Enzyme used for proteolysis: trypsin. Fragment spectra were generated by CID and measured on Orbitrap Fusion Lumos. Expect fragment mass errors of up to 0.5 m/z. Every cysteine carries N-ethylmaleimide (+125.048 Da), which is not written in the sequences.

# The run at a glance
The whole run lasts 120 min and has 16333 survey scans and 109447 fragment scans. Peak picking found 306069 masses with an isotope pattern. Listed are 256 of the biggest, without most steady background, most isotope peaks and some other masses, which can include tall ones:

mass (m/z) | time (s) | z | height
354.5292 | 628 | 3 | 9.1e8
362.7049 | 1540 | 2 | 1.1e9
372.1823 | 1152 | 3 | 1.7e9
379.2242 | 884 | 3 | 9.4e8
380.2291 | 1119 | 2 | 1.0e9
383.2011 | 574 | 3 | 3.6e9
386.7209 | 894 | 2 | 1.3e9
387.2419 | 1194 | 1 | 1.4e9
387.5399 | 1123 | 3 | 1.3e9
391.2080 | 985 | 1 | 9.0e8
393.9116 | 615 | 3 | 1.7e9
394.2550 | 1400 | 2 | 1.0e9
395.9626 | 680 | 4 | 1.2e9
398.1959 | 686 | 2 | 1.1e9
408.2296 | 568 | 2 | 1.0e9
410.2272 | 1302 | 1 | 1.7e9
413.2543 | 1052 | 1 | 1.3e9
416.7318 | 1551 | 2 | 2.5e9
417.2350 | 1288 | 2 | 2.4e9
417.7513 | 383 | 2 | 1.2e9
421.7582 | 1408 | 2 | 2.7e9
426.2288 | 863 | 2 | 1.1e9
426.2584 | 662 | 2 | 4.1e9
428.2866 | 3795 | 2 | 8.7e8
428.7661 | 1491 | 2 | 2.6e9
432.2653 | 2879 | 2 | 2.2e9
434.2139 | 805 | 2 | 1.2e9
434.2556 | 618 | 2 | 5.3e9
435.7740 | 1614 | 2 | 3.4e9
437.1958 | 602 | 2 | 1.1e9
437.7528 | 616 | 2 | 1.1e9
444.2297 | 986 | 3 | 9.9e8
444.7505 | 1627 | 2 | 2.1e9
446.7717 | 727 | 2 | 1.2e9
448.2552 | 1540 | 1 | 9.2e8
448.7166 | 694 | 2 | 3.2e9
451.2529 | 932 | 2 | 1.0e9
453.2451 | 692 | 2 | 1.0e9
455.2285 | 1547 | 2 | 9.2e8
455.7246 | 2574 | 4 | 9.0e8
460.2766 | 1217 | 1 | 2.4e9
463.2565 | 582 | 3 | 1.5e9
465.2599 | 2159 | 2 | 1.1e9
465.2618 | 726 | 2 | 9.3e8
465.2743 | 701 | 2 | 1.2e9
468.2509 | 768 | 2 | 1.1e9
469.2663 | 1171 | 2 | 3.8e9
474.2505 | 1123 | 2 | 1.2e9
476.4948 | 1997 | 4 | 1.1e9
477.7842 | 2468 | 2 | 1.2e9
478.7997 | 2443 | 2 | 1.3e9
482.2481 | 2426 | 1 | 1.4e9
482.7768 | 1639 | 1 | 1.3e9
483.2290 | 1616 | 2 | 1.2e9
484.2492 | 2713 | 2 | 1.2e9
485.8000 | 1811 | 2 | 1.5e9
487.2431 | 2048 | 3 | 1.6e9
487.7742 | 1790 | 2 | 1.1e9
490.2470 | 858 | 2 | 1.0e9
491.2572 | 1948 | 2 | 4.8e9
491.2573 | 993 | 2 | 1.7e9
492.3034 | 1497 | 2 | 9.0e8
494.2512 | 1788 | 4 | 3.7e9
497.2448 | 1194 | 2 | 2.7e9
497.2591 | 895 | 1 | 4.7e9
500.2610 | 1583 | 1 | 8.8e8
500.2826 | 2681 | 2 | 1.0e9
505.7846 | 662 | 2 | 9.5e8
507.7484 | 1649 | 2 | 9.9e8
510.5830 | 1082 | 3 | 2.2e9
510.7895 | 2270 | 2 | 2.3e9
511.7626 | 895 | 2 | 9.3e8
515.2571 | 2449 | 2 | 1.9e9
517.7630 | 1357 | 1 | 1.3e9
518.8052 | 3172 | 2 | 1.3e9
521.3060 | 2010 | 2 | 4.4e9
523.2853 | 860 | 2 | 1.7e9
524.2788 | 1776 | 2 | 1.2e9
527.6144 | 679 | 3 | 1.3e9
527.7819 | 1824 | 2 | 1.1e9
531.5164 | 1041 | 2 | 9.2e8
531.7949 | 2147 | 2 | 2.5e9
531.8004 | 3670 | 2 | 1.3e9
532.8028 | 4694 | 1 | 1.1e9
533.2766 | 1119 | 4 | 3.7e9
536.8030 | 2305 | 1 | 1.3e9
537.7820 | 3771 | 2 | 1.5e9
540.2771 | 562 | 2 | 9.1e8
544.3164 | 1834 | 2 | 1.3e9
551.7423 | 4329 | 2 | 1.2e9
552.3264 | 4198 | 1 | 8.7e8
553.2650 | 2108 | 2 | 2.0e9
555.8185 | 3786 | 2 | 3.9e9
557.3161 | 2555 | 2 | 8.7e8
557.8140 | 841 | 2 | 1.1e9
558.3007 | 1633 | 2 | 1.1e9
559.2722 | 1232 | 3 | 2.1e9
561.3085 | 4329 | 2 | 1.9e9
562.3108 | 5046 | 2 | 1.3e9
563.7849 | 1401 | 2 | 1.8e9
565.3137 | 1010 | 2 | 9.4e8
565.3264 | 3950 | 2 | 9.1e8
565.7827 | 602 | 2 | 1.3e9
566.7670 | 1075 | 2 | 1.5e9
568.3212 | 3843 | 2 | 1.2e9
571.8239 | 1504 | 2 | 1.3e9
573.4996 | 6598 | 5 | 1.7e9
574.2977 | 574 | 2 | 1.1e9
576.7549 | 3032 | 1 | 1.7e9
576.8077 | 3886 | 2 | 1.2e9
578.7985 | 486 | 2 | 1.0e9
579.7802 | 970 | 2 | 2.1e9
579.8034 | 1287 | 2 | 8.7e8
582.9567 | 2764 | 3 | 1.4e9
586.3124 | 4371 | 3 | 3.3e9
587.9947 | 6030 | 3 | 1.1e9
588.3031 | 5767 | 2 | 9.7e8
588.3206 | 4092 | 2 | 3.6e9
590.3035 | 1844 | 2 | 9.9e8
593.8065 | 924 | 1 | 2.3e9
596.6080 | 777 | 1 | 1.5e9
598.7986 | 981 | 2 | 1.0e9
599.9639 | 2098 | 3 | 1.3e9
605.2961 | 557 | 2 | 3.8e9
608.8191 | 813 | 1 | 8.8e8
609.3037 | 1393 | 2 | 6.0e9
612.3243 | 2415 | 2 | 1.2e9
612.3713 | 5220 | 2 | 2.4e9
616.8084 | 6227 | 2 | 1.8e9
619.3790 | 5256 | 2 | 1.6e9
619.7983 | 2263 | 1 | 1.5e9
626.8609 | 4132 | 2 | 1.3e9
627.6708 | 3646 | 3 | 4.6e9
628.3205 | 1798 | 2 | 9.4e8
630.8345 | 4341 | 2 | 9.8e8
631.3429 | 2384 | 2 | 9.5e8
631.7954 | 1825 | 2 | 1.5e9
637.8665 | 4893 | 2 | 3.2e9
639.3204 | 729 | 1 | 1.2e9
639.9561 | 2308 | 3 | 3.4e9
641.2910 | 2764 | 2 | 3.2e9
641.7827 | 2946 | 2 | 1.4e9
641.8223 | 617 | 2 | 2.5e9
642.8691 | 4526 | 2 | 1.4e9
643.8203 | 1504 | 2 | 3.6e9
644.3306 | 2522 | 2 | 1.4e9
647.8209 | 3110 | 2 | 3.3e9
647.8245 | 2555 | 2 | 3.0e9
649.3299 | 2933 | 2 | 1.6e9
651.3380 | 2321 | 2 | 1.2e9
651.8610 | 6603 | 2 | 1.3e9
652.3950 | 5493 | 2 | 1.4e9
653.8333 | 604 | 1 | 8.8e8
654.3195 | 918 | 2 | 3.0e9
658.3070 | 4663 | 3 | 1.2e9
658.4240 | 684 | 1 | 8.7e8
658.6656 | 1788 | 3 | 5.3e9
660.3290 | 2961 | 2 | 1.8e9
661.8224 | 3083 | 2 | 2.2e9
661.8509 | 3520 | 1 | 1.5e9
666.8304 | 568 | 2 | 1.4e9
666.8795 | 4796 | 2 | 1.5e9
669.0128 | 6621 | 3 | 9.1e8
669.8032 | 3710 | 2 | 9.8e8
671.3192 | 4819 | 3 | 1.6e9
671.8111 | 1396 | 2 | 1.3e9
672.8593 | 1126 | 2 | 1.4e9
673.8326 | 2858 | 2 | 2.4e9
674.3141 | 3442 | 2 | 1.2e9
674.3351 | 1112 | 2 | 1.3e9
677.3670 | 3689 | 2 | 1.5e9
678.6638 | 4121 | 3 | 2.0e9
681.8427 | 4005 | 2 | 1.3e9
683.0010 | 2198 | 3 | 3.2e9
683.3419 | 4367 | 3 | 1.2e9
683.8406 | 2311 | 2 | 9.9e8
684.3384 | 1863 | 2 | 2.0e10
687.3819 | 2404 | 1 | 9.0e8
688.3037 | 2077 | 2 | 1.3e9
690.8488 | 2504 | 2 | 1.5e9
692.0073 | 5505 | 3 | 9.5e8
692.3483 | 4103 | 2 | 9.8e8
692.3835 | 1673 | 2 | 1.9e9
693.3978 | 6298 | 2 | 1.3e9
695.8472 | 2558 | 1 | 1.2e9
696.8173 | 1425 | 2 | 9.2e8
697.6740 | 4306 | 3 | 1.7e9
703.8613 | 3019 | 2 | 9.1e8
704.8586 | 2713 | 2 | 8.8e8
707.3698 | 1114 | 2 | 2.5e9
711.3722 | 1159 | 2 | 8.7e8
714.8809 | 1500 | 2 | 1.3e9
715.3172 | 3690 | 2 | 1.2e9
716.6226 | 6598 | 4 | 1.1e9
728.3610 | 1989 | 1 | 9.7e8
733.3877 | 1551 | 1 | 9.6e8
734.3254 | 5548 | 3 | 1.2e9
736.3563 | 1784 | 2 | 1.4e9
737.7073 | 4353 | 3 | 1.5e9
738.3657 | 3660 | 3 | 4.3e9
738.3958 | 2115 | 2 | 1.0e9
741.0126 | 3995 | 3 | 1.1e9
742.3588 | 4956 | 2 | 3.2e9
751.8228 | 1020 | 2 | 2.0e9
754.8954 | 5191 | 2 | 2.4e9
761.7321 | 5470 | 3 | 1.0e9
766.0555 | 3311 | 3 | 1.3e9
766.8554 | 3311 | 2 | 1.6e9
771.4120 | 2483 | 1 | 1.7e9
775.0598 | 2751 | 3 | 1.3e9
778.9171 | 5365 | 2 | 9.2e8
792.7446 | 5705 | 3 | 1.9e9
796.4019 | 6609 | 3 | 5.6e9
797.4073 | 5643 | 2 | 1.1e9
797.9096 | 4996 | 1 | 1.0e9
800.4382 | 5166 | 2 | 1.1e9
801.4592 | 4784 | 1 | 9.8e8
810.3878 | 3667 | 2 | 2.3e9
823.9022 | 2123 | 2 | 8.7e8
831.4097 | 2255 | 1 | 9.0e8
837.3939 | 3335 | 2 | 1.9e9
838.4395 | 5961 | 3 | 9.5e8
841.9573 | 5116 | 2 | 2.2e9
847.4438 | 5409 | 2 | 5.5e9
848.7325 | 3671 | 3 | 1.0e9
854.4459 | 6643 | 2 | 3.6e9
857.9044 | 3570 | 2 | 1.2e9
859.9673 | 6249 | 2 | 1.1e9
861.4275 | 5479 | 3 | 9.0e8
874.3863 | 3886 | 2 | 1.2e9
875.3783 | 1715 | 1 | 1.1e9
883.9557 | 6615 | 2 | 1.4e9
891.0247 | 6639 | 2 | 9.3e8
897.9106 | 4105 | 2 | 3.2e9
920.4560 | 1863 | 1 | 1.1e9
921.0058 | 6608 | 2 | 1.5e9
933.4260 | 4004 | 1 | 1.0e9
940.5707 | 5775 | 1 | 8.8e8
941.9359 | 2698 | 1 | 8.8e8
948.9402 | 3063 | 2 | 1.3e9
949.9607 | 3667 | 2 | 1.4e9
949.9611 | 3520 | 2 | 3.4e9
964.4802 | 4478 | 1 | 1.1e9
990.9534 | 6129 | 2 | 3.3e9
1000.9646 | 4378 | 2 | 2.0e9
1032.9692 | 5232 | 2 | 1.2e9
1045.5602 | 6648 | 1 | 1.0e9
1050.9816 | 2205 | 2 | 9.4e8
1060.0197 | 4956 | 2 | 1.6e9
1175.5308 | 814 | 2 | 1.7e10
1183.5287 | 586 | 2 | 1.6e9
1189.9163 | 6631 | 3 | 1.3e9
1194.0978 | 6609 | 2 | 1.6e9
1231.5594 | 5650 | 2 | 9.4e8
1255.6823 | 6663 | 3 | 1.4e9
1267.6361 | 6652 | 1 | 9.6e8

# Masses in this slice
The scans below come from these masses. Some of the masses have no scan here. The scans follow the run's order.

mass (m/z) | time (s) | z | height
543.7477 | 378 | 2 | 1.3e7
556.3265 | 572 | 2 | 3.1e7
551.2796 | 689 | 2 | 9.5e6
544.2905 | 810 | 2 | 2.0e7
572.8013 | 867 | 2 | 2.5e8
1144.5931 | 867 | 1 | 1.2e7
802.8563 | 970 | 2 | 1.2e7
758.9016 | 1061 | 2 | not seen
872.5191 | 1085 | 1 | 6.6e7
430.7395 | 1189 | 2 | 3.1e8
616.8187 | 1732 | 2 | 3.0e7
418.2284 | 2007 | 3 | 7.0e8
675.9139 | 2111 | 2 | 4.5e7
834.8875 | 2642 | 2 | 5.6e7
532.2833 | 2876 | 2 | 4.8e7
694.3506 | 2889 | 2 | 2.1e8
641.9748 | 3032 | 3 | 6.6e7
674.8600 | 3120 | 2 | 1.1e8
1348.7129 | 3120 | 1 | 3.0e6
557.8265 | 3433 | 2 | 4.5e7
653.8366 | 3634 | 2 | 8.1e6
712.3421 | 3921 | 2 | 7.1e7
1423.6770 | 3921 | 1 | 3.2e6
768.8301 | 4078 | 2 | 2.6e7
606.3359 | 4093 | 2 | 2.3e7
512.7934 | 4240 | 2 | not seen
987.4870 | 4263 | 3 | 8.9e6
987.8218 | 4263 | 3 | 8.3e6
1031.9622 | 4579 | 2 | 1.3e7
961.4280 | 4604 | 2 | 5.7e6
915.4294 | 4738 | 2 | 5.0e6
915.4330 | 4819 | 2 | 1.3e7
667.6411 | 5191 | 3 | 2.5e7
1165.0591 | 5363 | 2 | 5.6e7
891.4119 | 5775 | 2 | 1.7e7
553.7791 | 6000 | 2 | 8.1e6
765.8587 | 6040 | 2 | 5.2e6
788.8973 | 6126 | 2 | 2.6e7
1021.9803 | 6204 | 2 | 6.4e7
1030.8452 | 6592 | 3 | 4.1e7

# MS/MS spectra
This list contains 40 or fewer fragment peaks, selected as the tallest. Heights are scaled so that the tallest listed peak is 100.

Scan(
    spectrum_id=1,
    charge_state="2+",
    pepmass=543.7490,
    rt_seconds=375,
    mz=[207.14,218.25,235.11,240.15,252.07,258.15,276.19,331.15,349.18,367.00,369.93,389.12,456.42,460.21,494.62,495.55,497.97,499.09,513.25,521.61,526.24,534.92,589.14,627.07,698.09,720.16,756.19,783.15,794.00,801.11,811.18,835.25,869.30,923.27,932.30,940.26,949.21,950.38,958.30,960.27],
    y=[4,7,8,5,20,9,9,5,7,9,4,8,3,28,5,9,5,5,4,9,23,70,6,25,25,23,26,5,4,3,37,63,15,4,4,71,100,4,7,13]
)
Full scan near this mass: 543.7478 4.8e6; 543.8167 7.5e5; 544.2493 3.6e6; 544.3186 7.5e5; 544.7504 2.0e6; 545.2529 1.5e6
Peak labels: 276.19 y2 +EK, 389.12 y3 +L, 460.21 y4 +A, 589.14 y5 +E, 720.16 y6 +M, 835.25 y7 +D, 949.21 y8 +N, 252.07 b2 +HN, 367.00 b3 +D, 497.97 b4 +M, 627.07 b5 +E, 698.09 b6 +A, 811.18 b7 +L, 940.26 b8 +E, 932.30 y8-NH3, 923.27 b8-NH3, 783.15 a7, 534.92 precursor-H2O^2, 950.38 y8 iso1
Suggested sequence: HNDMEALEK (0.99)

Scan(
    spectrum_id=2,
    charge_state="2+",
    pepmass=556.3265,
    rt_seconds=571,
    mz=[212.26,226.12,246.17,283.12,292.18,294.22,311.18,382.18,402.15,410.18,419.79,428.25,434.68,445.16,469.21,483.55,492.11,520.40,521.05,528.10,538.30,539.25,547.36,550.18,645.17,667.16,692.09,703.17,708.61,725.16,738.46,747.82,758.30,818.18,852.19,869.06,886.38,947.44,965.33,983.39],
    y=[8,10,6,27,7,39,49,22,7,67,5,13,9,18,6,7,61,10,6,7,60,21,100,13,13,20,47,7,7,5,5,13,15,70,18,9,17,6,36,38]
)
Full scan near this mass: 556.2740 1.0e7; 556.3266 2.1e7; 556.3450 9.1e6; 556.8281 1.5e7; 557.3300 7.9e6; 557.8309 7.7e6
Peak labels: 445.16 y4, 645.17 y6 +AE, 758.30 y7 +I, 886.38 y8 +Q, 983.39 y9 +P, 492.11 y9^2, 226.12 b2 +KP, 538.30 b5 +QIA, 667.16 b6 +E, 738.46 b7 +A, 852.19 b8 +N, 965.33 b9 +I, 428.25 y4-NH3, 434.68 y8-H2O^2, 521.05 b5-NH3, 947.44 b9-H2O, 547.36 precursor-H2O^2, 539.25 b5 iso1
Suggested sequence: KPQIAEANIK (0.99)

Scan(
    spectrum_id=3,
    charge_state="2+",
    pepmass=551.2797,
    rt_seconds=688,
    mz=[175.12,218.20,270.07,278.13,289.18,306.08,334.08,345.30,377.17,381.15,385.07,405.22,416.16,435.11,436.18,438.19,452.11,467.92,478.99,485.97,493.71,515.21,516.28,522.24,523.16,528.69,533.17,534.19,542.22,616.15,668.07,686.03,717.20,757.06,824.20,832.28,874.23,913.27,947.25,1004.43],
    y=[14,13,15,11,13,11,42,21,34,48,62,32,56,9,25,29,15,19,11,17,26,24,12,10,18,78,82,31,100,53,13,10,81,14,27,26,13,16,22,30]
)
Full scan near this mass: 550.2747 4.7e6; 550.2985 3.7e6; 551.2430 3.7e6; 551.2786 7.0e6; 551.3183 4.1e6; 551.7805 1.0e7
Peak labels: 175.12 y1 +R, 345.30 y3 +VA, 416.16 y4 +A, 515.21 y5 +V, 616.15 y6 +T, 717.20 y7 +T, 832.28 y8 +D, 947.25 y9 +D, 1004.43 y10 +G, 270.07 b3 +PGD, 385.07 b4 +D, 485.97 b5 +T, 686.03 b7 +TV, 757.06 b8 +A, 467.92 b5-H2O, 668.07 b7-H2O, 542.22 precursor-H2O^2
Suggested sequence: PGDDTTVAVAR (0.99)

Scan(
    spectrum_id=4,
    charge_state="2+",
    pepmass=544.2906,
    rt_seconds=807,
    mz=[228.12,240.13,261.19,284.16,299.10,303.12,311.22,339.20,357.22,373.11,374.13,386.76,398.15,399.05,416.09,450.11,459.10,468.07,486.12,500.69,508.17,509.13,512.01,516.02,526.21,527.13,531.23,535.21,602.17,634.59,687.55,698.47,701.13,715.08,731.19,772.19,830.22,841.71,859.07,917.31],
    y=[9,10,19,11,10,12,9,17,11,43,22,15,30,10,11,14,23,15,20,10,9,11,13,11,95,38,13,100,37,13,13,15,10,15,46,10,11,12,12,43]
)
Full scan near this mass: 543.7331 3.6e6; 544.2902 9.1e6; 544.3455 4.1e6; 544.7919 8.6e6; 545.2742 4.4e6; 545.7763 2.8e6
Peak labels: 303.12 y2 +KR, 416.09 y3 +I, 531.23 y4 +D, 602.17 y5 +A, 731.19 y6 +E, 228.12 b2 +LN, 486.12 b4 +EE, 398.15 y3-H2O, 468.07 b4-H2O, 357.22 b3 or y6-H2O^2, 535.21 precursor-H2O^2, 399.05 y3-H2O iso1
Suggested sequence: LNEEADIKR (0.99)

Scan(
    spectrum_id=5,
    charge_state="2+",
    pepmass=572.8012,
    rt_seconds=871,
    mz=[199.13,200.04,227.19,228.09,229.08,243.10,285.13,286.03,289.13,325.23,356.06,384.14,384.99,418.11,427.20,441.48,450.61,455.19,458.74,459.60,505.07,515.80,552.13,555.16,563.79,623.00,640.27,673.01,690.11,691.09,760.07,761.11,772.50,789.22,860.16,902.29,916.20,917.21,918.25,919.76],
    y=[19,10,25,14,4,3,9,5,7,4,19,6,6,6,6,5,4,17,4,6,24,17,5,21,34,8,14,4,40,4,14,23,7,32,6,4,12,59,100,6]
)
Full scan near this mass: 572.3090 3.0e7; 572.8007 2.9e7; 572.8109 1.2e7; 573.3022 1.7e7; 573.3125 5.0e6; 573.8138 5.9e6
Peak labels: 289.13 y2 +NR, 418.11 y3 +E, 505.07 y4 +S, 690.11 y6 +NA, 789.22 y7 +V, 918.25 y8 +E, 459.60 y8^2, 227.19 b2 +II, 356.06 b3 +E, 455.19 b4 +V, 640.27 b6 +NA, 450.61 y8-H2O^2, 552.13 b5-NH3, 199.13 a2, 427.20 a4, 563.79 precursor-H2O^2, 691.09 y6 iso1
Suggested sequence: IIEVNASENR (0.99)

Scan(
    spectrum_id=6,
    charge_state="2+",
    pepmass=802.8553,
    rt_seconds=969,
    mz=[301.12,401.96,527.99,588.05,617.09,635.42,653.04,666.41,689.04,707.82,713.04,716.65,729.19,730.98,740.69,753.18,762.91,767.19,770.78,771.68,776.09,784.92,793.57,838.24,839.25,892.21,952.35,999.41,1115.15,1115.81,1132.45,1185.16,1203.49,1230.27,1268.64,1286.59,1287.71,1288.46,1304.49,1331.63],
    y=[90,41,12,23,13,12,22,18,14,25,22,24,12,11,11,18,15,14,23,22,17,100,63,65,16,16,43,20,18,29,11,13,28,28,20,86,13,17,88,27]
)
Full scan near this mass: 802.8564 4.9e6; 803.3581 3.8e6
Peak labels: 301.12 y3 +PGK, 401.96 y4 +T, 588.05 y6 +DA, 838.24 y8 +SY, 952.35 y9 +N, 1230.27 y11 +DY, 1331.63 y12 +T, 666.41 y12^2, 716.65 y13^2 +T, 653.04 b6, 767.19 b7 +N, 1132.45 b10 +SYD, 1203.49 b11 +A, 1304.49 b12 +T, 707.82 y13-H2O^2, 999.41 b9-H2O, 1115.15 y10 or b10-NH3, 793.57 precursor-H2O^2, 839.25 y8 iso1
Suggested sequence: TATTDYNSYDATPGK (0.99)

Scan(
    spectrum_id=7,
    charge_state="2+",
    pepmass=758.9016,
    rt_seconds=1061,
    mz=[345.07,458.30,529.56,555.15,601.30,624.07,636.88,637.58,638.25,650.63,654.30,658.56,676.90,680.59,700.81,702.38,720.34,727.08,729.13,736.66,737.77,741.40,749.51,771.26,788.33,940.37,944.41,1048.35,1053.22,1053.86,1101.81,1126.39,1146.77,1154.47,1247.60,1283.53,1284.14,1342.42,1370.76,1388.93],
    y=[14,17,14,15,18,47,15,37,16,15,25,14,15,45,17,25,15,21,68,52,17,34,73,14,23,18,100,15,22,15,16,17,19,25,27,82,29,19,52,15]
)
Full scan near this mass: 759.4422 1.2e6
Peak labels: 788.33 y7, 944.41 y8 +R, 1247.60 y11 +TSD, 624.07 y11^2, 680.59 y12^2 +I, 458.30 b5, 729.13 b7 +DR, 940.37 b9 +PN, 1154.47 b11 +LT, 1283.53 b12 +E, 1370.76 b13 +S, 345.07 y3-H2O, 771.26 y7-NH3, 555.15 b6-H2O, 749.51 precursor-H2O^2
Suggested sequence: GVITSDRPNLTESK (0.99)

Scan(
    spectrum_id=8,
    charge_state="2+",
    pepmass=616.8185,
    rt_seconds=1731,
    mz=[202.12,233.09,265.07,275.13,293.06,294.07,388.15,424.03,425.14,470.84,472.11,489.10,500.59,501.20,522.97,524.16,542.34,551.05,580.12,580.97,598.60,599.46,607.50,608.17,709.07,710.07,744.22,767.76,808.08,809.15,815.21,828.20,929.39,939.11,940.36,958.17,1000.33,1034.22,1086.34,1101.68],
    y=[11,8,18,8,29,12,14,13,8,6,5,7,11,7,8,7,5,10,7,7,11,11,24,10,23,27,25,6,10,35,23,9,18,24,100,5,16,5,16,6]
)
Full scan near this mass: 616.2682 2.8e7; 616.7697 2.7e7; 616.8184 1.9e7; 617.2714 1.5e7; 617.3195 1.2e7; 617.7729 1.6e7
Peak labels: 275.13 y2 +QK, 388.15 y3 +L, 501.20 y4 +I, 744.22 y6 +EN, 815.21 y7 +A, 929.39 y8 +N, 1000.33 y9 +A, 500.59 y9^2, 551.05 y10^2 +T, 233.09 b2 +MT, 489.10 b5 +ANA, 958.17 b9, 1086.34 b10 +Q, 542.34 y10-H2O^2, 472.11 b5-NH3, 828.20 b8-NH3, 940.36 b9-H2O, 607.50 precursor-H2O^2
Suggested sequence: MTANAENILQK (0.99)

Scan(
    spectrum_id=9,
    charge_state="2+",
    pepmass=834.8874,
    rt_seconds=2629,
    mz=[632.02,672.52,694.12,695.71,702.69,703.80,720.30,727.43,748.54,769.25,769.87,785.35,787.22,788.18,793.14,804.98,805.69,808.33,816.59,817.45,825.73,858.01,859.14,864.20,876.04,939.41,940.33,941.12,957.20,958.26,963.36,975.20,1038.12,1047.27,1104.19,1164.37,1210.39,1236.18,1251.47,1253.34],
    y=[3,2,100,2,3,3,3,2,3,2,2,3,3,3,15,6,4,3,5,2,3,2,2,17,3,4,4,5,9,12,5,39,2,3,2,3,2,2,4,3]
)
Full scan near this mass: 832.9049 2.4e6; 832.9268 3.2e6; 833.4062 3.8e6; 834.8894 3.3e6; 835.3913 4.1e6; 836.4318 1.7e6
Peak labels: 694.12 y6, 793.14 y7 +V, 864.20 y8 +A, 963.36 y9 +V, 1164.37 y11 +SN, 1251.47 y12 +S, 804.98 b8, 876.04 b9 +A, 975.20 b10 +V, 787.22 b8-H2O, 859.14 b9-NH3, 957.20 b10-H2O, 958.26 b10-NH3
Suggested sequence: NDSTSSNVAVPDFTSK (0.90)

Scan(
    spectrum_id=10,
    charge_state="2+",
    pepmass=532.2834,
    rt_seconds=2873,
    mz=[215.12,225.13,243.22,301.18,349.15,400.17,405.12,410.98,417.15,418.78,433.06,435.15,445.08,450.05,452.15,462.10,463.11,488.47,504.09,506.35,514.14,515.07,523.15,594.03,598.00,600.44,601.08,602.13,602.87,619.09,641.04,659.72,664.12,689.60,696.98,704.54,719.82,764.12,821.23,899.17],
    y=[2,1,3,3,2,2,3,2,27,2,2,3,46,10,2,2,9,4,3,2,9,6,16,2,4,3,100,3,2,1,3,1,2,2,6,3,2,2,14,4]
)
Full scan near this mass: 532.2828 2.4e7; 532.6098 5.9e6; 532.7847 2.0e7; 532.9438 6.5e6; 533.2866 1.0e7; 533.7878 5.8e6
Peak labels: 405.12 y3 +MVR, 504.09 y4 +V, 601.08 y5 +P, 301.18 y5^2, 821.23 y7 +GY, 463.11 b4, 445.08 b4-H2O, 215.12 a2, 435.15 a4, 523.15 precursor-H2O^2, 602.13 y5 iso1
Suggested sequence: EIGYPVMVR (0.99)

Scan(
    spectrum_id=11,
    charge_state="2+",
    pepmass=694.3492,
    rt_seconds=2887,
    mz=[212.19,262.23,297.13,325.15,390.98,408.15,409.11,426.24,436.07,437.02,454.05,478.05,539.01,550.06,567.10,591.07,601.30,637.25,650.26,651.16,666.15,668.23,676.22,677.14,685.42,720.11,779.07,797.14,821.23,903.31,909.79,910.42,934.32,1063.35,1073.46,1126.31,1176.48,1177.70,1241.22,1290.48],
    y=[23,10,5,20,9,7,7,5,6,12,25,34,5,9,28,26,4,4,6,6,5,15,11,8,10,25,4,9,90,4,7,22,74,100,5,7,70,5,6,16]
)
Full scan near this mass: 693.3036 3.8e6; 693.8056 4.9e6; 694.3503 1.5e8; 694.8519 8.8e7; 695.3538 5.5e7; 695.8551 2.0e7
Peak labels: 390.98 y3 +EDK, 478.05 y4 +S, 591.07 y5 +I, 720.11 y6 +E, 821.23 y7 +T, 934.32 y8 +I, 1063.35 y9 +E, 1176.48 y10 +I, 1290.48 y11 +N, 325.15 b3 +PNI, 454.05 b4 +E, 567.10 b5 +I, 668.23 b6 +T, 797.14 b7 +E, 910.42 b8 +I, 1126.31 b10 +SE, 436.07 b4-H2O, 437.02 b4-NH3, 550.06 b5-NH3, 650.26 b6-H2O, 297.13 a3, 685.42 precursor-H2O^2
Suggested sequence: PNIEITEISEDK (0.99)

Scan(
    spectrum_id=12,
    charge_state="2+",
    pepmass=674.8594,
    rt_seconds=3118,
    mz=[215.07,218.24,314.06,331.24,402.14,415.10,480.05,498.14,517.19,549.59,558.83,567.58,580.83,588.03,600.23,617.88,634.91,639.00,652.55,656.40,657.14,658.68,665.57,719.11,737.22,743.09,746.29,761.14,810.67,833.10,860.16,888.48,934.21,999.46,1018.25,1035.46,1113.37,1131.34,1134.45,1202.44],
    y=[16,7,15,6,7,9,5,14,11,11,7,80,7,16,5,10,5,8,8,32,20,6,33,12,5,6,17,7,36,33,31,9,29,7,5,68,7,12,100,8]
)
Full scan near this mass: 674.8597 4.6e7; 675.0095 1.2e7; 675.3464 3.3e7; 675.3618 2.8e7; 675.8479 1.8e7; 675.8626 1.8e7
Peak labels: 218.24 y2 +AK, 331.24 y3 +I, 402.14 y4 +A, 517.19 y5 +D, 588.03 y6 +A, 719.11 y7 +M, 833.10 y8 +N, 934.21 y9 +T, 1035.46 y10 +T, 1134.45 y11 +V, 567.58 y11^2, 215.07 b2 +TI, 314.06 b3 +V, 415.10 b4 +T, 761.14 b7 +TNM, 1131.34 b11, 1202.44 b12 +A, 558.83 y11-H2O^2, 498.14 b5-H2O, 743.09 b7-H2O, 1113.37 b11-H2O, 665.57 precursor-H2O^2
Suggested sequence: TIVTTNMADAIAK (0.99)

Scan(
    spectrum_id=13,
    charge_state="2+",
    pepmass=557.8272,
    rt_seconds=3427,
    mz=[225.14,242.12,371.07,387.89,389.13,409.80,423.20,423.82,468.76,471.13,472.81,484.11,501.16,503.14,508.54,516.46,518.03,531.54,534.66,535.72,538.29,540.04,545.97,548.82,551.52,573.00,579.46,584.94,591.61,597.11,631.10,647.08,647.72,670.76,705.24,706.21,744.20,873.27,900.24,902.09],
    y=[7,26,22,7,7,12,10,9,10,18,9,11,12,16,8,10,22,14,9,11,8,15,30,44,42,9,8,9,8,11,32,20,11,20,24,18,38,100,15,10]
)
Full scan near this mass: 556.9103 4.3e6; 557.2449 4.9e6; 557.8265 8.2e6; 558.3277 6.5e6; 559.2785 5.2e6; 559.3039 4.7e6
Peak labels: 389.13 y3 +TLR, 518.03 y4 +E, 631.10 y5 +L, 744.20 y6 +I, 873.27 y7 +E, 484.11 b4, 597.11 b5 +L, 371.07 b3 or y3-H2O, 548.82 precursor-H2O^2
Suggested sequence: IQEILETLR (0.99)

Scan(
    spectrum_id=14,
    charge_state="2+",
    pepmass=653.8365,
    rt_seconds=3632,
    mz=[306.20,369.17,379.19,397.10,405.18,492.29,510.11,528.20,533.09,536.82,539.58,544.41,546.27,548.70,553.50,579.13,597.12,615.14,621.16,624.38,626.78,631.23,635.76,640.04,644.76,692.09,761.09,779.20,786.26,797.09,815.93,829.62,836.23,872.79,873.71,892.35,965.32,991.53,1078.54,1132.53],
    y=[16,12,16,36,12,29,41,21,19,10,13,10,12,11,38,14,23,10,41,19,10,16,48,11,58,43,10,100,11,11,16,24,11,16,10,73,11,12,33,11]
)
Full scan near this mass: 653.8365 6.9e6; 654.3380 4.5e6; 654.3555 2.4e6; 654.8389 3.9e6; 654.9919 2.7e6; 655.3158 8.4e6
Peak labels: 306.20 y2 +MR, 405.18 y3 +V, 492.29 y4 +S, 621.16 y5 +E, 692.09 y6 +A, 779.20 y7 +S, 892.35 y8 +L, 991.53 y9 +V, 1078.54 y10 +S, 528.20 b5, 615.14 b6 +S, 1132.53 b11, 397.10 b4-H2O, 510.11 b5-H2O, 597.12 b6-H2O, 644.76 precursor-H2O^2
Suggested sequence: EVSVLSAESVMR (0.99)

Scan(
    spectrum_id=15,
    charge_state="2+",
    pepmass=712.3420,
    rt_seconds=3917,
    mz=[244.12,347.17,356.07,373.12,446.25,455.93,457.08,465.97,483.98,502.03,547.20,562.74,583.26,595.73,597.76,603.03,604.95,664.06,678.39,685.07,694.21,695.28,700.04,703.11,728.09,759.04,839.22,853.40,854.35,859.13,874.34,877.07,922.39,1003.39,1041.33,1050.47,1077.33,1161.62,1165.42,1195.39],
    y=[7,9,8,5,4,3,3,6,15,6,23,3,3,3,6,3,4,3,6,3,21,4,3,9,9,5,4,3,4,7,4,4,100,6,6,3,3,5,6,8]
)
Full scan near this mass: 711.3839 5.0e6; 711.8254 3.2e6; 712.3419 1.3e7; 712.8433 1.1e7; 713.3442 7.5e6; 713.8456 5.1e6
Peak labels: 347.17 y3 +SLK, 446.25 y4 +V, 547.20 y5 +T, 678.39 y6 +M, 922.39 y8 +PF, 1050.47 y9 +Q, 1165.42 y10 +D, 583.26 y10^2, 502.03 b4, 877.07 b7 +PFM, 1077.33 b9 +TV, 356.07 b3-H2O, 483.98 b4-H2O, 728.09 b6-H2O, 859.13 b7-H2O, 703.11 precursor-H2O^2
Suggested sequence: EEDQPFMTVSLK (0.99)

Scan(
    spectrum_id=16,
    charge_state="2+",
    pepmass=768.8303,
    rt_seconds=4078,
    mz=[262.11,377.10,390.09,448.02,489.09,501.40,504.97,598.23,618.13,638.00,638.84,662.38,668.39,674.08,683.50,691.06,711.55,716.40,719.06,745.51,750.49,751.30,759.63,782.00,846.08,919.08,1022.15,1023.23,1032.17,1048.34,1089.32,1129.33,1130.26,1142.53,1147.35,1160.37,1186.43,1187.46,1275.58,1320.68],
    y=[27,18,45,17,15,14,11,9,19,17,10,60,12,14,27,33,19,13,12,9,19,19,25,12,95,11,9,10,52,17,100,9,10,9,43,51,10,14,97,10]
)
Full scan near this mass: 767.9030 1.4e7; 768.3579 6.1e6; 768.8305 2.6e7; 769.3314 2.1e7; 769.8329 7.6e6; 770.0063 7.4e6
Peak labels: 390.09 y4, 489.09 y5 +V, 618.13 y6 +E, 846.08 y7 +C, 1032.17 y8 +W, 1089.32 y9 +G, 1160.37 y10 +A, 1275.58 y11 +D, 711.55 y12^2 +F, 377.10 b3 +NFD, 448.02 b4 +A, 504.97 b5 +G, 691.06 b6 +W, 919.08 b7 +C, 1048.34 b8 +E, 1147.35 b9 +V, 674.08 b6-NH3, 1129.33 b9-H2O, 1130.26 b9-NH3, 1186.43 b10-H2O, 1187.46 b10-NH3, 262.11 y2 or b2, 759.63 precursor-H2O^2
Suggested sequence: NFDAGWCEVGASR (0.99)

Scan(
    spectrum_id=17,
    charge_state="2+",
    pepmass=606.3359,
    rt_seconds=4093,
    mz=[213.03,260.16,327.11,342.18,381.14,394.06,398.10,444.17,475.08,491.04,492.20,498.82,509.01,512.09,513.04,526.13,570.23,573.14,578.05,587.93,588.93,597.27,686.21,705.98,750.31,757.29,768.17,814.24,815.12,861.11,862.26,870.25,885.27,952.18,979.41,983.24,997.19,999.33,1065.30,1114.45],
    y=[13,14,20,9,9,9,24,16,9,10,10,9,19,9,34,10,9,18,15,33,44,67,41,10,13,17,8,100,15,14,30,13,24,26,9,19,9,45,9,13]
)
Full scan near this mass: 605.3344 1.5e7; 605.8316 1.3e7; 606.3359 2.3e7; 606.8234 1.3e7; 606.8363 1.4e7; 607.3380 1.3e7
Peak labels: 260.16 y2 +LK, 444.17 y4 +AI, 573.14 y5 +E, 686.21 y6 +L, 757.29 y7 +A, 814.24 y8 +G, 885.27 y9 +A, 999.33 y10 +N, 1114.45 y11 +D, 213.03 b2 +PD, 327.11 b3 +N, 398.10 b4 +A, 526.13 b6 +GA, 768.17 b8 +LE, 952.18 b10 +AI, 1065.30 b11 +L, 381.14 b4-NH3, 509.01 b6-NH3, 597.27 precursor-H2O^2, 815.12 y8 iso1
Suggested sequence: PDNAGALEAILK (0.99)

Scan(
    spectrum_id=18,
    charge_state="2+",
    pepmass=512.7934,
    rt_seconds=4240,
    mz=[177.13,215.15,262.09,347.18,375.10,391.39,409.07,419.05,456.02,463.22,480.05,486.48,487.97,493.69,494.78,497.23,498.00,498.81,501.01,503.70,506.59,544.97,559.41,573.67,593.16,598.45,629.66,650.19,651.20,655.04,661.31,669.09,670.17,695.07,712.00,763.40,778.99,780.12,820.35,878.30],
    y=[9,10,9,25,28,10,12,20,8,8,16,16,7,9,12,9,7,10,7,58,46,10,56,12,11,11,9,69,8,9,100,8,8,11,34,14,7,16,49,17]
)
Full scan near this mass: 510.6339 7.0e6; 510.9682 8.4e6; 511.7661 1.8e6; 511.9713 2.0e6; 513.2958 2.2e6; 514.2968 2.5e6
Peak labels: 409.07 y3 +YVK, 480.05 y4 +A, 593.16 y5 +L, 650.19 y6 +G, 763.40 y7 +L, 820.35 y8 +G, 262.09 b3 +GFG, 375.10 b4 +L, 544.97 b6 +GL, 878.30 b9 +AYV, 177.13 a2, 347.18 a4, 503.70 precursor-H2O^2, 651.20 y6 iso1
Suggested sequence: GFGLGLAYVK (0.99)

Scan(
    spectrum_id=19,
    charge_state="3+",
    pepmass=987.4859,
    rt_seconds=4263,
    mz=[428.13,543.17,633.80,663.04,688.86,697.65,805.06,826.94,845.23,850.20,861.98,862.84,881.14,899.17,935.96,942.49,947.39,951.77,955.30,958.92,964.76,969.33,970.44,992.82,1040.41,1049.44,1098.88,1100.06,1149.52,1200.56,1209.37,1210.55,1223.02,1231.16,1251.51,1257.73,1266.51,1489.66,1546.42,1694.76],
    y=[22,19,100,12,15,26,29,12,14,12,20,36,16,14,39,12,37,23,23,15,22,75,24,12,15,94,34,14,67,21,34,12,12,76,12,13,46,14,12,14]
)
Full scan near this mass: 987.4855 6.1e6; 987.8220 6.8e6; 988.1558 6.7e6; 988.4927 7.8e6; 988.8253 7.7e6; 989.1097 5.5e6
Peak labels: 543.17 y5, 633.80 y12^2, 697.65 y13^2 +Q, 862.84 y16^2 +NSQ, 935.96 y17^2 +F, 992.82 y18^2 +N, 1049.44 y19^2 +L, 1098.88 y20^2 +V, 1149.52 y21^2 +T, 1231.16 y22^2 +Y, 1694.76 b15, 1209.37 b22^2, 428.13 y4-H2O, 688.86 y13-H2O^2, 1200.56 b22-H2O^2, 845.23 y23^3 or b8-H2O, 1266.51 y12 or y23^2
Suggested sequence: VDDVAYTVLNFNSQQPNRPTSAPSSPR (0.99)

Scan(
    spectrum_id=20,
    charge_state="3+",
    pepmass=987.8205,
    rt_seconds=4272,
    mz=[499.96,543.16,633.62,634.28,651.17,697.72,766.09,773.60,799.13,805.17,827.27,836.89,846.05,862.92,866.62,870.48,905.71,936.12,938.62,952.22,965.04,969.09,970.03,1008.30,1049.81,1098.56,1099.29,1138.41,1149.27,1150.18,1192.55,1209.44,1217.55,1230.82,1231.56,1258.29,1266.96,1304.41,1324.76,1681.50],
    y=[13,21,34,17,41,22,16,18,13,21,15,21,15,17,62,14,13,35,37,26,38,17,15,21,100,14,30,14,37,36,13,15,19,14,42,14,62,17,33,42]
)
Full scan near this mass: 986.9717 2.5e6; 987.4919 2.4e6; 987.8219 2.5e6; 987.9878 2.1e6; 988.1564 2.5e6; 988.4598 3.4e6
Peak labels: 543.16 y5, 633.62 y12^2, 697.72 y13^2 +Q, 805.17 y15^2 +SQ, 862.92 y16^2 +N, 936.12 y17^2 +F, 1049.81 y19^2 +LN, 1099.29 y20^2 +V, 1149.27 y21^2 +T, 1231.56 y22^2 +Y, 1266.96 y23^2 +A, 499.96 b5, 1258.29 b23^2, 1209.44 b22^2 or a11
Suggested sequence: VDDVAYTVLNFNSQQPNRPTSAPSSPR at M+1 (0.85) / none of these (0.15)

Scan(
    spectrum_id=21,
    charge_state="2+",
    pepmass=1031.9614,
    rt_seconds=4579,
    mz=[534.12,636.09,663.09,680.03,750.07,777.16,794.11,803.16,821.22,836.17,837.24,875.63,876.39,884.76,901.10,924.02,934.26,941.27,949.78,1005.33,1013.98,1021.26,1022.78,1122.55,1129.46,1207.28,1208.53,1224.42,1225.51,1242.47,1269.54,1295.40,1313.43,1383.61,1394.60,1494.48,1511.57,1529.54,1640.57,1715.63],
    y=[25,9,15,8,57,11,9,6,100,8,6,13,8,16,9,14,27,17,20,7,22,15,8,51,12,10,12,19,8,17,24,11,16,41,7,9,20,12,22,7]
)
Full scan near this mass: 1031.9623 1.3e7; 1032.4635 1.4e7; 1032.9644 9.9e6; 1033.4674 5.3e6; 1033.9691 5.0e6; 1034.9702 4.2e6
Peak labels: 750.07 y6, 821.22 y7 +A, 934.26 y8 +I, 1021.26 y9 +S, 1122.55 y10 +T, 1269.54 y11 +F, 1383.61 y12 +N, 1511.57 y13 +Q, 1640.57 y14 +E, 884.76 y15^2 +Q, 680.03 b5, 794.11 b6 +N, 941.27 b7 +F, 1129.46 b9 +TS, 1242.47 b10 +I, 1313.43 b11 +A, 1529.54 b13 +SE, 1715.63 b14 +W, 803.16 y7-H2O, 1494.48 y13-NH3, 777.16 b6-NH3, 924.02 b7-NH3, 1224.42 b10-H2O, 1295.40 b11-H2O, 534.12 y4 or b4-H2O, 663.09 y5 or b5-NH3, 1022.78 precursor-H2O^2, 1225.51 b10-H2O iso1
Suggested sequence: YMQEQNFTSIASEWNSK (0.99)

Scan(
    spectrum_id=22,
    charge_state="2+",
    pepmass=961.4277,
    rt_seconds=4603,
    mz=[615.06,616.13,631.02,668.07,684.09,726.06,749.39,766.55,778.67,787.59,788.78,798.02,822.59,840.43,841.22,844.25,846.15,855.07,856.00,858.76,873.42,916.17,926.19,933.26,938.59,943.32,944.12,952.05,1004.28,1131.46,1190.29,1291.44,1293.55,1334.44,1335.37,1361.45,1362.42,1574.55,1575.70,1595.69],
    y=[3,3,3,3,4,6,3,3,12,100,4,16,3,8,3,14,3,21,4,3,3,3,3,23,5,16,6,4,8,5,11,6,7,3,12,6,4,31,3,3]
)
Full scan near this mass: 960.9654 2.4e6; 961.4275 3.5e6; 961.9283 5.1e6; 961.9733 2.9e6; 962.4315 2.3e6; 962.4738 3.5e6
Peak labels: 726.06 y6, 841.22 y7 +D, 1004.28 y8 +Y, 1190.29 y9 +W, 1291.44 y10 +T, 1574.55 y13 +PDA, 787.59 y13^2, 844.25 y14^2 +I, 778.67 y13-H2O^2, 1575.70 y13 iso1
Suggested sequence: AYIPDATWYDYETGEK (0.99)

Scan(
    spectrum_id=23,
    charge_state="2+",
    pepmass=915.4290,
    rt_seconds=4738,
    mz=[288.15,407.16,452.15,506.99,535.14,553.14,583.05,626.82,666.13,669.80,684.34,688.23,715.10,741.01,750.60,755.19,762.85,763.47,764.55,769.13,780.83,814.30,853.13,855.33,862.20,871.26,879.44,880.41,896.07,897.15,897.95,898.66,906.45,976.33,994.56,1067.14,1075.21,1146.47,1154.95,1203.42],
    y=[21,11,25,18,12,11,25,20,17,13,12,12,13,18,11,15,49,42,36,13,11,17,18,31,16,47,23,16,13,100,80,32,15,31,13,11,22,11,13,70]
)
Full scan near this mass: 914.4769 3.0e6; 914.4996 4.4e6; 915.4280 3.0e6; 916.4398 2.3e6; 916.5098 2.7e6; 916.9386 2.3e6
Peak labels: 535.14 y5, 762.85 y6 +C, 862.20 y7 +V, 976.33 y8 +N, 1075.21 y9 +V, 1146.47 y10 +A, 1203.42 y11 +G, 684.34 b6, 755.19 b7 +A, 1067.14 b10 +VNV, 666.13 b6-H2O, 906.45 precursor-H2O^2
Suggested sequence: LCEGVGAVNVCVSSSR (0.90)

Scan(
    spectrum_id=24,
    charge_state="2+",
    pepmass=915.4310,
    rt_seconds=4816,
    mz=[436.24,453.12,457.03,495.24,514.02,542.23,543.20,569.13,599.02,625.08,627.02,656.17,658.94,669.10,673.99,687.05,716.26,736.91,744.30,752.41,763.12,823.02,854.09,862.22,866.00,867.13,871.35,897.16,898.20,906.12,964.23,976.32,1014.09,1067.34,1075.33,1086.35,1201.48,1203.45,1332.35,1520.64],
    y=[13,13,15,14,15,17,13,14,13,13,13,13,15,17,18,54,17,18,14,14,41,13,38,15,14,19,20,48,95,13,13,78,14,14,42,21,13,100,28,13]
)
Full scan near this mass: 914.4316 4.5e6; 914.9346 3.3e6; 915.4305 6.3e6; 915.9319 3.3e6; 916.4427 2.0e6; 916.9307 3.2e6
The same precursor as scan 23. Shared peaks include scan 23's b10, y6, y7, y8, y9 and y11.
Peak labels: 436.24 y4, 763.12 y6 +CV, 862.22 y7 +V, 976.32 y8 +N, 1075.33 y9 +V, 1203.45 y11 +GA, 627.02 b5, 854.09 b8 +GAV, 1067.34 b10 +NV, 453.12 b3-H2O, 599.02 a5, 656.17 a6, 906.12 precursor-H2O^2
Suggested sequence: LCEGVGAVNVCVSSSR (0.90)

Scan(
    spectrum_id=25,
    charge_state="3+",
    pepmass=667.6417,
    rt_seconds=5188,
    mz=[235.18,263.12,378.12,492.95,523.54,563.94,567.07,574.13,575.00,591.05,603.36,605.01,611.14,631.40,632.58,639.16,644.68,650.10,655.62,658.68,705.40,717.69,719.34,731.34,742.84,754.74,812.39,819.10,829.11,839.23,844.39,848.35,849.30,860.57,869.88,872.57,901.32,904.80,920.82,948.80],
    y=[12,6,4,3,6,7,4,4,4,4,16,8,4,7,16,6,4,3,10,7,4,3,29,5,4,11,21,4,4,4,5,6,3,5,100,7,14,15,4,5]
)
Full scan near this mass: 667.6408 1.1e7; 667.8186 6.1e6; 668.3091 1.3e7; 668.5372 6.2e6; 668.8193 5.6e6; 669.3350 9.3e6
Peak labels: 719.34 y12^2, 754.74 y13^2 +A, 812.39 y14^2 +D, 869.88 y15^2 +D, 263.12 b2 +DF, 378.12 b3 +D, 904.80 b16-H2O^2, 235.18 a2
Suggested sequence: DFDDAVEQAVWLEHGNR (0.90)

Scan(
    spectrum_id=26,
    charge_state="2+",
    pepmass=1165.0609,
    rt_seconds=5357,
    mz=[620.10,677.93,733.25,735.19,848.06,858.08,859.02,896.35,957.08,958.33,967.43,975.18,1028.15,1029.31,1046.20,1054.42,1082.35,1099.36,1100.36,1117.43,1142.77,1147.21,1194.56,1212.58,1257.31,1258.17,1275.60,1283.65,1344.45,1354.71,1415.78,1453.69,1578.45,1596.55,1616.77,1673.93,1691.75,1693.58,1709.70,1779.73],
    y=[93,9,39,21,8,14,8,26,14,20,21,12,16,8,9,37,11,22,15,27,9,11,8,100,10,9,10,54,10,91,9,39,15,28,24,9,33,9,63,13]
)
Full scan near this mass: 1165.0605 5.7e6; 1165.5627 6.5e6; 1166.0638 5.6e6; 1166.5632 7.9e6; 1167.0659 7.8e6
Peak labels: 620.10 y5, 733.25 y6 +L, 896.35 y7 +Y, 967.43 y8 +A, 1054.42 y9 +S, 1212.58 y11 +GT, 1283.65 y12 +A, 1354.71 y13 +A, 677.93 y13^2, 1453.69 y14 +V, 1616.77 y15 +Y, 1779.73 y16 +Y, 1117.43 b11, 1275.60 b13 +GT, 1596.55 b16 +SAY, 1709.70 b17 +L, 1194.56 y11-H2O, 958.33 b9-NH3, 1099.36 b11-H2O, 1344.45 b14-H2O, 1691.75 b17-H2O
Suggested sequence: SANGGYYYVAAGTSAYLPNYVK (0.99)

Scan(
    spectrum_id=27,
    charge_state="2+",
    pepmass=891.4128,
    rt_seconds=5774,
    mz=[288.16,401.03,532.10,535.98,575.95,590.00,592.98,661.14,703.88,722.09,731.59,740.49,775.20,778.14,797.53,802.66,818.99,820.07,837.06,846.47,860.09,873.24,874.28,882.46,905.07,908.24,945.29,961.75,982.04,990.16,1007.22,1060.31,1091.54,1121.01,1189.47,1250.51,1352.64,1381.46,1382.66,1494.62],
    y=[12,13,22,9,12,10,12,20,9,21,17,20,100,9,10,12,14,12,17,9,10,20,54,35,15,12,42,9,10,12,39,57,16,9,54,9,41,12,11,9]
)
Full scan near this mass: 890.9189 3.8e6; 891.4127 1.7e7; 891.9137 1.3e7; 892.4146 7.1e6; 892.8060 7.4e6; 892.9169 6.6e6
Peak labels: 401.03 y3 +LLR, 532.10 y4 +M, 661.14 y5 +E, 775.20 y6 +N, 874.28 y7 +V, 945.29 y8 +A, 1060.31 y9 +D, 1189.47 y10 +E, 1352.64 y11 +Y, 592.98 b4, 722.09 b5 +E, 837.06 b6 +D, 908.24 b7 +A, 1007.22 b8 +V, 1381.46 b11 +NEM, 575.95 b4-NH3, 818.99 b6-H2O, 990.16 b8-NH3, 882.46 precursor-H2O^2
Suggested sequence: WDQYEDAVNEMLLR (0.99)

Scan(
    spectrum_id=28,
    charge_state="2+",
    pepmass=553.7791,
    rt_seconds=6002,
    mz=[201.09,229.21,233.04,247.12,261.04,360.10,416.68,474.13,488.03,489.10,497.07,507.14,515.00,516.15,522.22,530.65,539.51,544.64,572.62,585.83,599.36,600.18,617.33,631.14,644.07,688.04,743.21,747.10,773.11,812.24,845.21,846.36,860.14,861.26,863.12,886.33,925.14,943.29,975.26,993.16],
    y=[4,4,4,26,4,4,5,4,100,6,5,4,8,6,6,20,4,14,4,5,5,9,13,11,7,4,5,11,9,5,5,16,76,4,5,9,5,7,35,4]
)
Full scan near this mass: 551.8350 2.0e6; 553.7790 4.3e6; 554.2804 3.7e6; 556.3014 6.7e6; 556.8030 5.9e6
Peak labels: 247.12 y2 +DL, 360.10 y3 +L, 507.14 y4 +F, 644.07 y5 +H, 773.11 y6 +E, 886.33 y7 +L, 943.29 y8 +G, 600.18 b5, 747.10 b6 +F, 860.14 b7 +L, 975.26 b8 +D, 488.03 b8^2, 544.64 precursor-H2O^2, 861.26 b7 iso1
Suggested sequence: YGLEHFLDL (0.99)

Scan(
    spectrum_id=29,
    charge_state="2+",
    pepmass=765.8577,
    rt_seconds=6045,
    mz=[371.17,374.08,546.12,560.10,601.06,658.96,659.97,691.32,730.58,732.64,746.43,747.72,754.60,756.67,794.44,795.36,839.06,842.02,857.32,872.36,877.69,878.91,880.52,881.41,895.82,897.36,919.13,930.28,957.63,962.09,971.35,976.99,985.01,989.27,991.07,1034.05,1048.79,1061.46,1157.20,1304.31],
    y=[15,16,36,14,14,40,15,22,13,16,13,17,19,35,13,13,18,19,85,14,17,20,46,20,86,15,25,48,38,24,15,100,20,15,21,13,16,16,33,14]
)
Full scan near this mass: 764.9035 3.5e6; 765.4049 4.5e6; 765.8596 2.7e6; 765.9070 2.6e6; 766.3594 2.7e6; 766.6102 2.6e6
Peak labels: 374.08 y3 +LNK, 546.12 y5 +GD, 658.96 y6 +I, 930.28 y9 +GDV, 1061.46 y10 +M, 1304.31 y12 +EN, 601.06 b5, 872.36 b8 +GDV, 985.01 b9 +I, 1157.20 b11 +GD, 756.67 precursor-H2O^2, 659.97 y6 iso1
Suggested sequence: PEENMGDVIGDLNK (0.80) / none of these (0.20)

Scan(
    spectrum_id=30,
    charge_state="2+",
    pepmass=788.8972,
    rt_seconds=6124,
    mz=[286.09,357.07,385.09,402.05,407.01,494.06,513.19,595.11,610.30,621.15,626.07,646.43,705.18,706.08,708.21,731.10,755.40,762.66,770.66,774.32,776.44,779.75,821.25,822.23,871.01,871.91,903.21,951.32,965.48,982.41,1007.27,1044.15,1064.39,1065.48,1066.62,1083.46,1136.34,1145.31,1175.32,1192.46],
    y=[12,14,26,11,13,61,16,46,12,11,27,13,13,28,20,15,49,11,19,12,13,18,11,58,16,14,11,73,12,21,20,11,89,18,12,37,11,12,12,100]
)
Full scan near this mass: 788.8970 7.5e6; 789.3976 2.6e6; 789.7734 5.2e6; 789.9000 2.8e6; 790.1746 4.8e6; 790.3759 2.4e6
Peak labels: 407.01 y3 +MEK, 494.06 y4 +S, 595.11 y5 +T, 708.21 y6 +L, 822.23 y7 +N, 951.32 y8 +E, 1064.39 y9 +L, 1192.46 y10 +Q, 646.43 y11^2 +V, 286.09 b3 +N[Deamidated]GL, 385.09 b4 +V, 513.19 b5 +Q, 755.40 b7 +LE, 982.41 b9 +NL, 1083.46 b10 +T, 357.07 a4, 779.75 precursor-H2O^2
Suggested sequence: N[Deamidated]GLVQLENLTSMEK (0.98)

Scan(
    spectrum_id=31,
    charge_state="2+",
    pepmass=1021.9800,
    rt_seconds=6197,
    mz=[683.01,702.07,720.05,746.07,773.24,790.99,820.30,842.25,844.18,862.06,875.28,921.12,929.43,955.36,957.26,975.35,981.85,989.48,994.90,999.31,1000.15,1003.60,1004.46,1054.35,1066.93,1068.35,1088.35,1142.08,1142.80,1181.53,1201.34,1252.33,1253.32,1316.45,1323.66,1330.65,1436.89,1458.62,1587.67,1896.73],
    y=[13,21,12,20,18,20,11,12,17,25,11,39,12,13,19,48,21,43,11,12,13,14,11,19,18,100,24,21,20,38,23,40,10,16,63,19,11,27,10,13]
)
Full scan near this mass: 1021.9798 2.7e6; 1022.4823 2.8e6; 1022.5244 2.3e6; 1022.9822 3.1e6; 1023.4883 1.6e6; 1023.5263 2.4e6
Peak labels: 820.30 y7, 921.12 y8 +T, 1068.35 y9 +F, 1181.53 y10 +I, 1252.33 y11 +A, 1323.66 y12 +A, 720.05 b6, 790.99 b7 +A, 862.06 b8 +A, 975.35 b9 +I, 1896.73 b17, 702.07 b6-H2O, 773.24 b7-H2O, 844.18 b8-H2O, 957.26 b9-H2O or y17^2, 1253.32 y11 iso1
Suggested sequence: EGYEQIAAIFTETADQEK (0.99)

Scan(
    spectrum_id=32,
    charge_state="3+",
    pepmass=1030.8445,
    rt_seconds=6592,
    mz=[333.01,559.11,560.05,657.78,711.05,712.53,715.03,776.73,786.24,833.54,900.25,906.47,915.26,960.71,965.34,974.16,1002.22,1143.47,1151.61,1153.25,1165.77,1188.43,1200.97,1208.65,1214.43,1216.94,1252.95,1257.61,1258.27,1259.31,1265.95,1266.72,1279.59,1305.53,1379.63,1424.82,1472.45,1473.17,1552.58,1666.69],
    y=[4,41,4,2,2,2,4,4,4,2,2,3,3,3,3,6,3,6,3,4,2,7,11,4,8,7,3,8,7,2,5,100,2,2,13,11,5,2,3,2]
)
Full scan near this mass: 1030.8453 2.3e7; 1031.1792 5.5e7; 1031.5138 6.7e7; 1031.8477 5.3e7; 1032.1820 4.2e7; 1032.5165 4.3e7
Peak labels: 333.01 y3 +SVK, 559.11 y5 +PE, 786.24 y8 +AGV, 915.26 y9 +E, 1143.47 y11 +ID, 1214.43 y12 +A, 1424.82 y14 +PI, 906.47 y18^2, 1552.58 b16, 776.73 b16^2, 1666.69 b17 +N, 1188.43 b24^2, 1216.94 b25^2 +G, 1266.72 b26^2 +V, 1379.63 b28^2 +PE, 965.34 b20-H2O^2, 1257.61 b26-H2O^2, 560.05 y5 iso1
Suggested sequence: EAEAAAHGVAMQIAAMNPIAIDEAGVPESVK (0.90)

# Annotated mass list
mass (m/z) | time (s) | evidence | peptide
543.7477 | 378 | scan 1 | HNDMEALEK
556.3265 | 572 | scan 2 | KPQIAEANIK
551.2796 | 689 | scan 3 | PGDDTTVAVAR
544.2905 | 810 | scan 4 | LNEEADIKR
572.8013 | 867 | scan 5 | IIEVNASENR
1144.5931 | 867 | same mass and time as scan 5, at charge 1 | IIEVNASENR
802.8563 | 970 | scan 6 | TATTDYNSYDATPGK
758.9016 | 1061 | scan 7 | GVITSDRPNLTESK
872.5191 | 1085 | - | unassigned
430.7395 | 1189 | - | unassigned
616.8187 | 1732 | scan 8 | MTANAENILQK
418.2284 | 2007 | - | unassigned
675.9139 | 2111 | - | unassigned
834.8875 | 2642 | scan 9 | NDSTSSNVAVPDFTSK
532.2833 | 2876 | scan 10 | EIGYPVMVR
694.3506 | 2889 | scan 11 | PNIEITEISEDK
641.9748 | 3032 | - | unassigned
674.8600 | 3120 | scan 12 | TIVTTNMADAIAK
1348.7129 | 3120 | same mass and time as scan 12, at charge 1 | TIVTTNMADAIAK
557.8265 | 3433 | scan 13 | IQEILETLR
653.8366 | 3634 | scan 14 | EVSVLSAESVMR
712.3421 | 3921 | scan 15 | EEDQPFMTVSLK
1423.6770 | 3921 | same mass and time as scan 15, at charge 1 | EEDQPFMTVSLK
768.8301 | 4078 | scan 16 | NFDAGWCEVGASR
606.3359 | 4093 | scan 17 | PDNAGALEAILK
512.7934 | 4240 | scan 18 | GFGLGLAYVK
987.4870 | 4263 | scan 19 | VDDVAYTVLNFNSQQPNRPTSAPSSPR
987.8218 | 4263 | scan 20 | VDDVAYTVLNFNSQQPNRPTSAPSSPR at M+1
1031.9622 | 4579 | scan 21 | YMQEQNFTSIASEWNSK
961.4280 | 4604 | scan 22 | AYIPDATWYDYETGEK
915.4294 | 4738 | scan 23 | LCEGVGAVNVCVSSSR
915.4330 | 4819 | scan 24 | LCEGVGAVNVCVSSSR
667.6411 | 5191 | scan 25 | DFDDAVEQAVWLEHGNR
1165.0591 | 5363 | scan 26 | SANGGYYYVAAGTSAYLPNYVK
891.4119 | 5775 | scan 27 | WDQYEDAVNEMLLR
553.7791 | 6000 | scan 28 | YGLEHFLDL
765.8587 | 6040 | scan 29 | PEENMGDVIGDLNK (uncertain)
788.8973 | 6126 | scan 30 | N[Deamidated]GLVQLENLTSMEK
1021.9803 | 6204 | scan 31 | EGYEQIAAIFTETADQEK
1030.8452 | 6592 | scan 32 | EAEAAAHGVAMQIAAMNPIAIDEAGVPESVK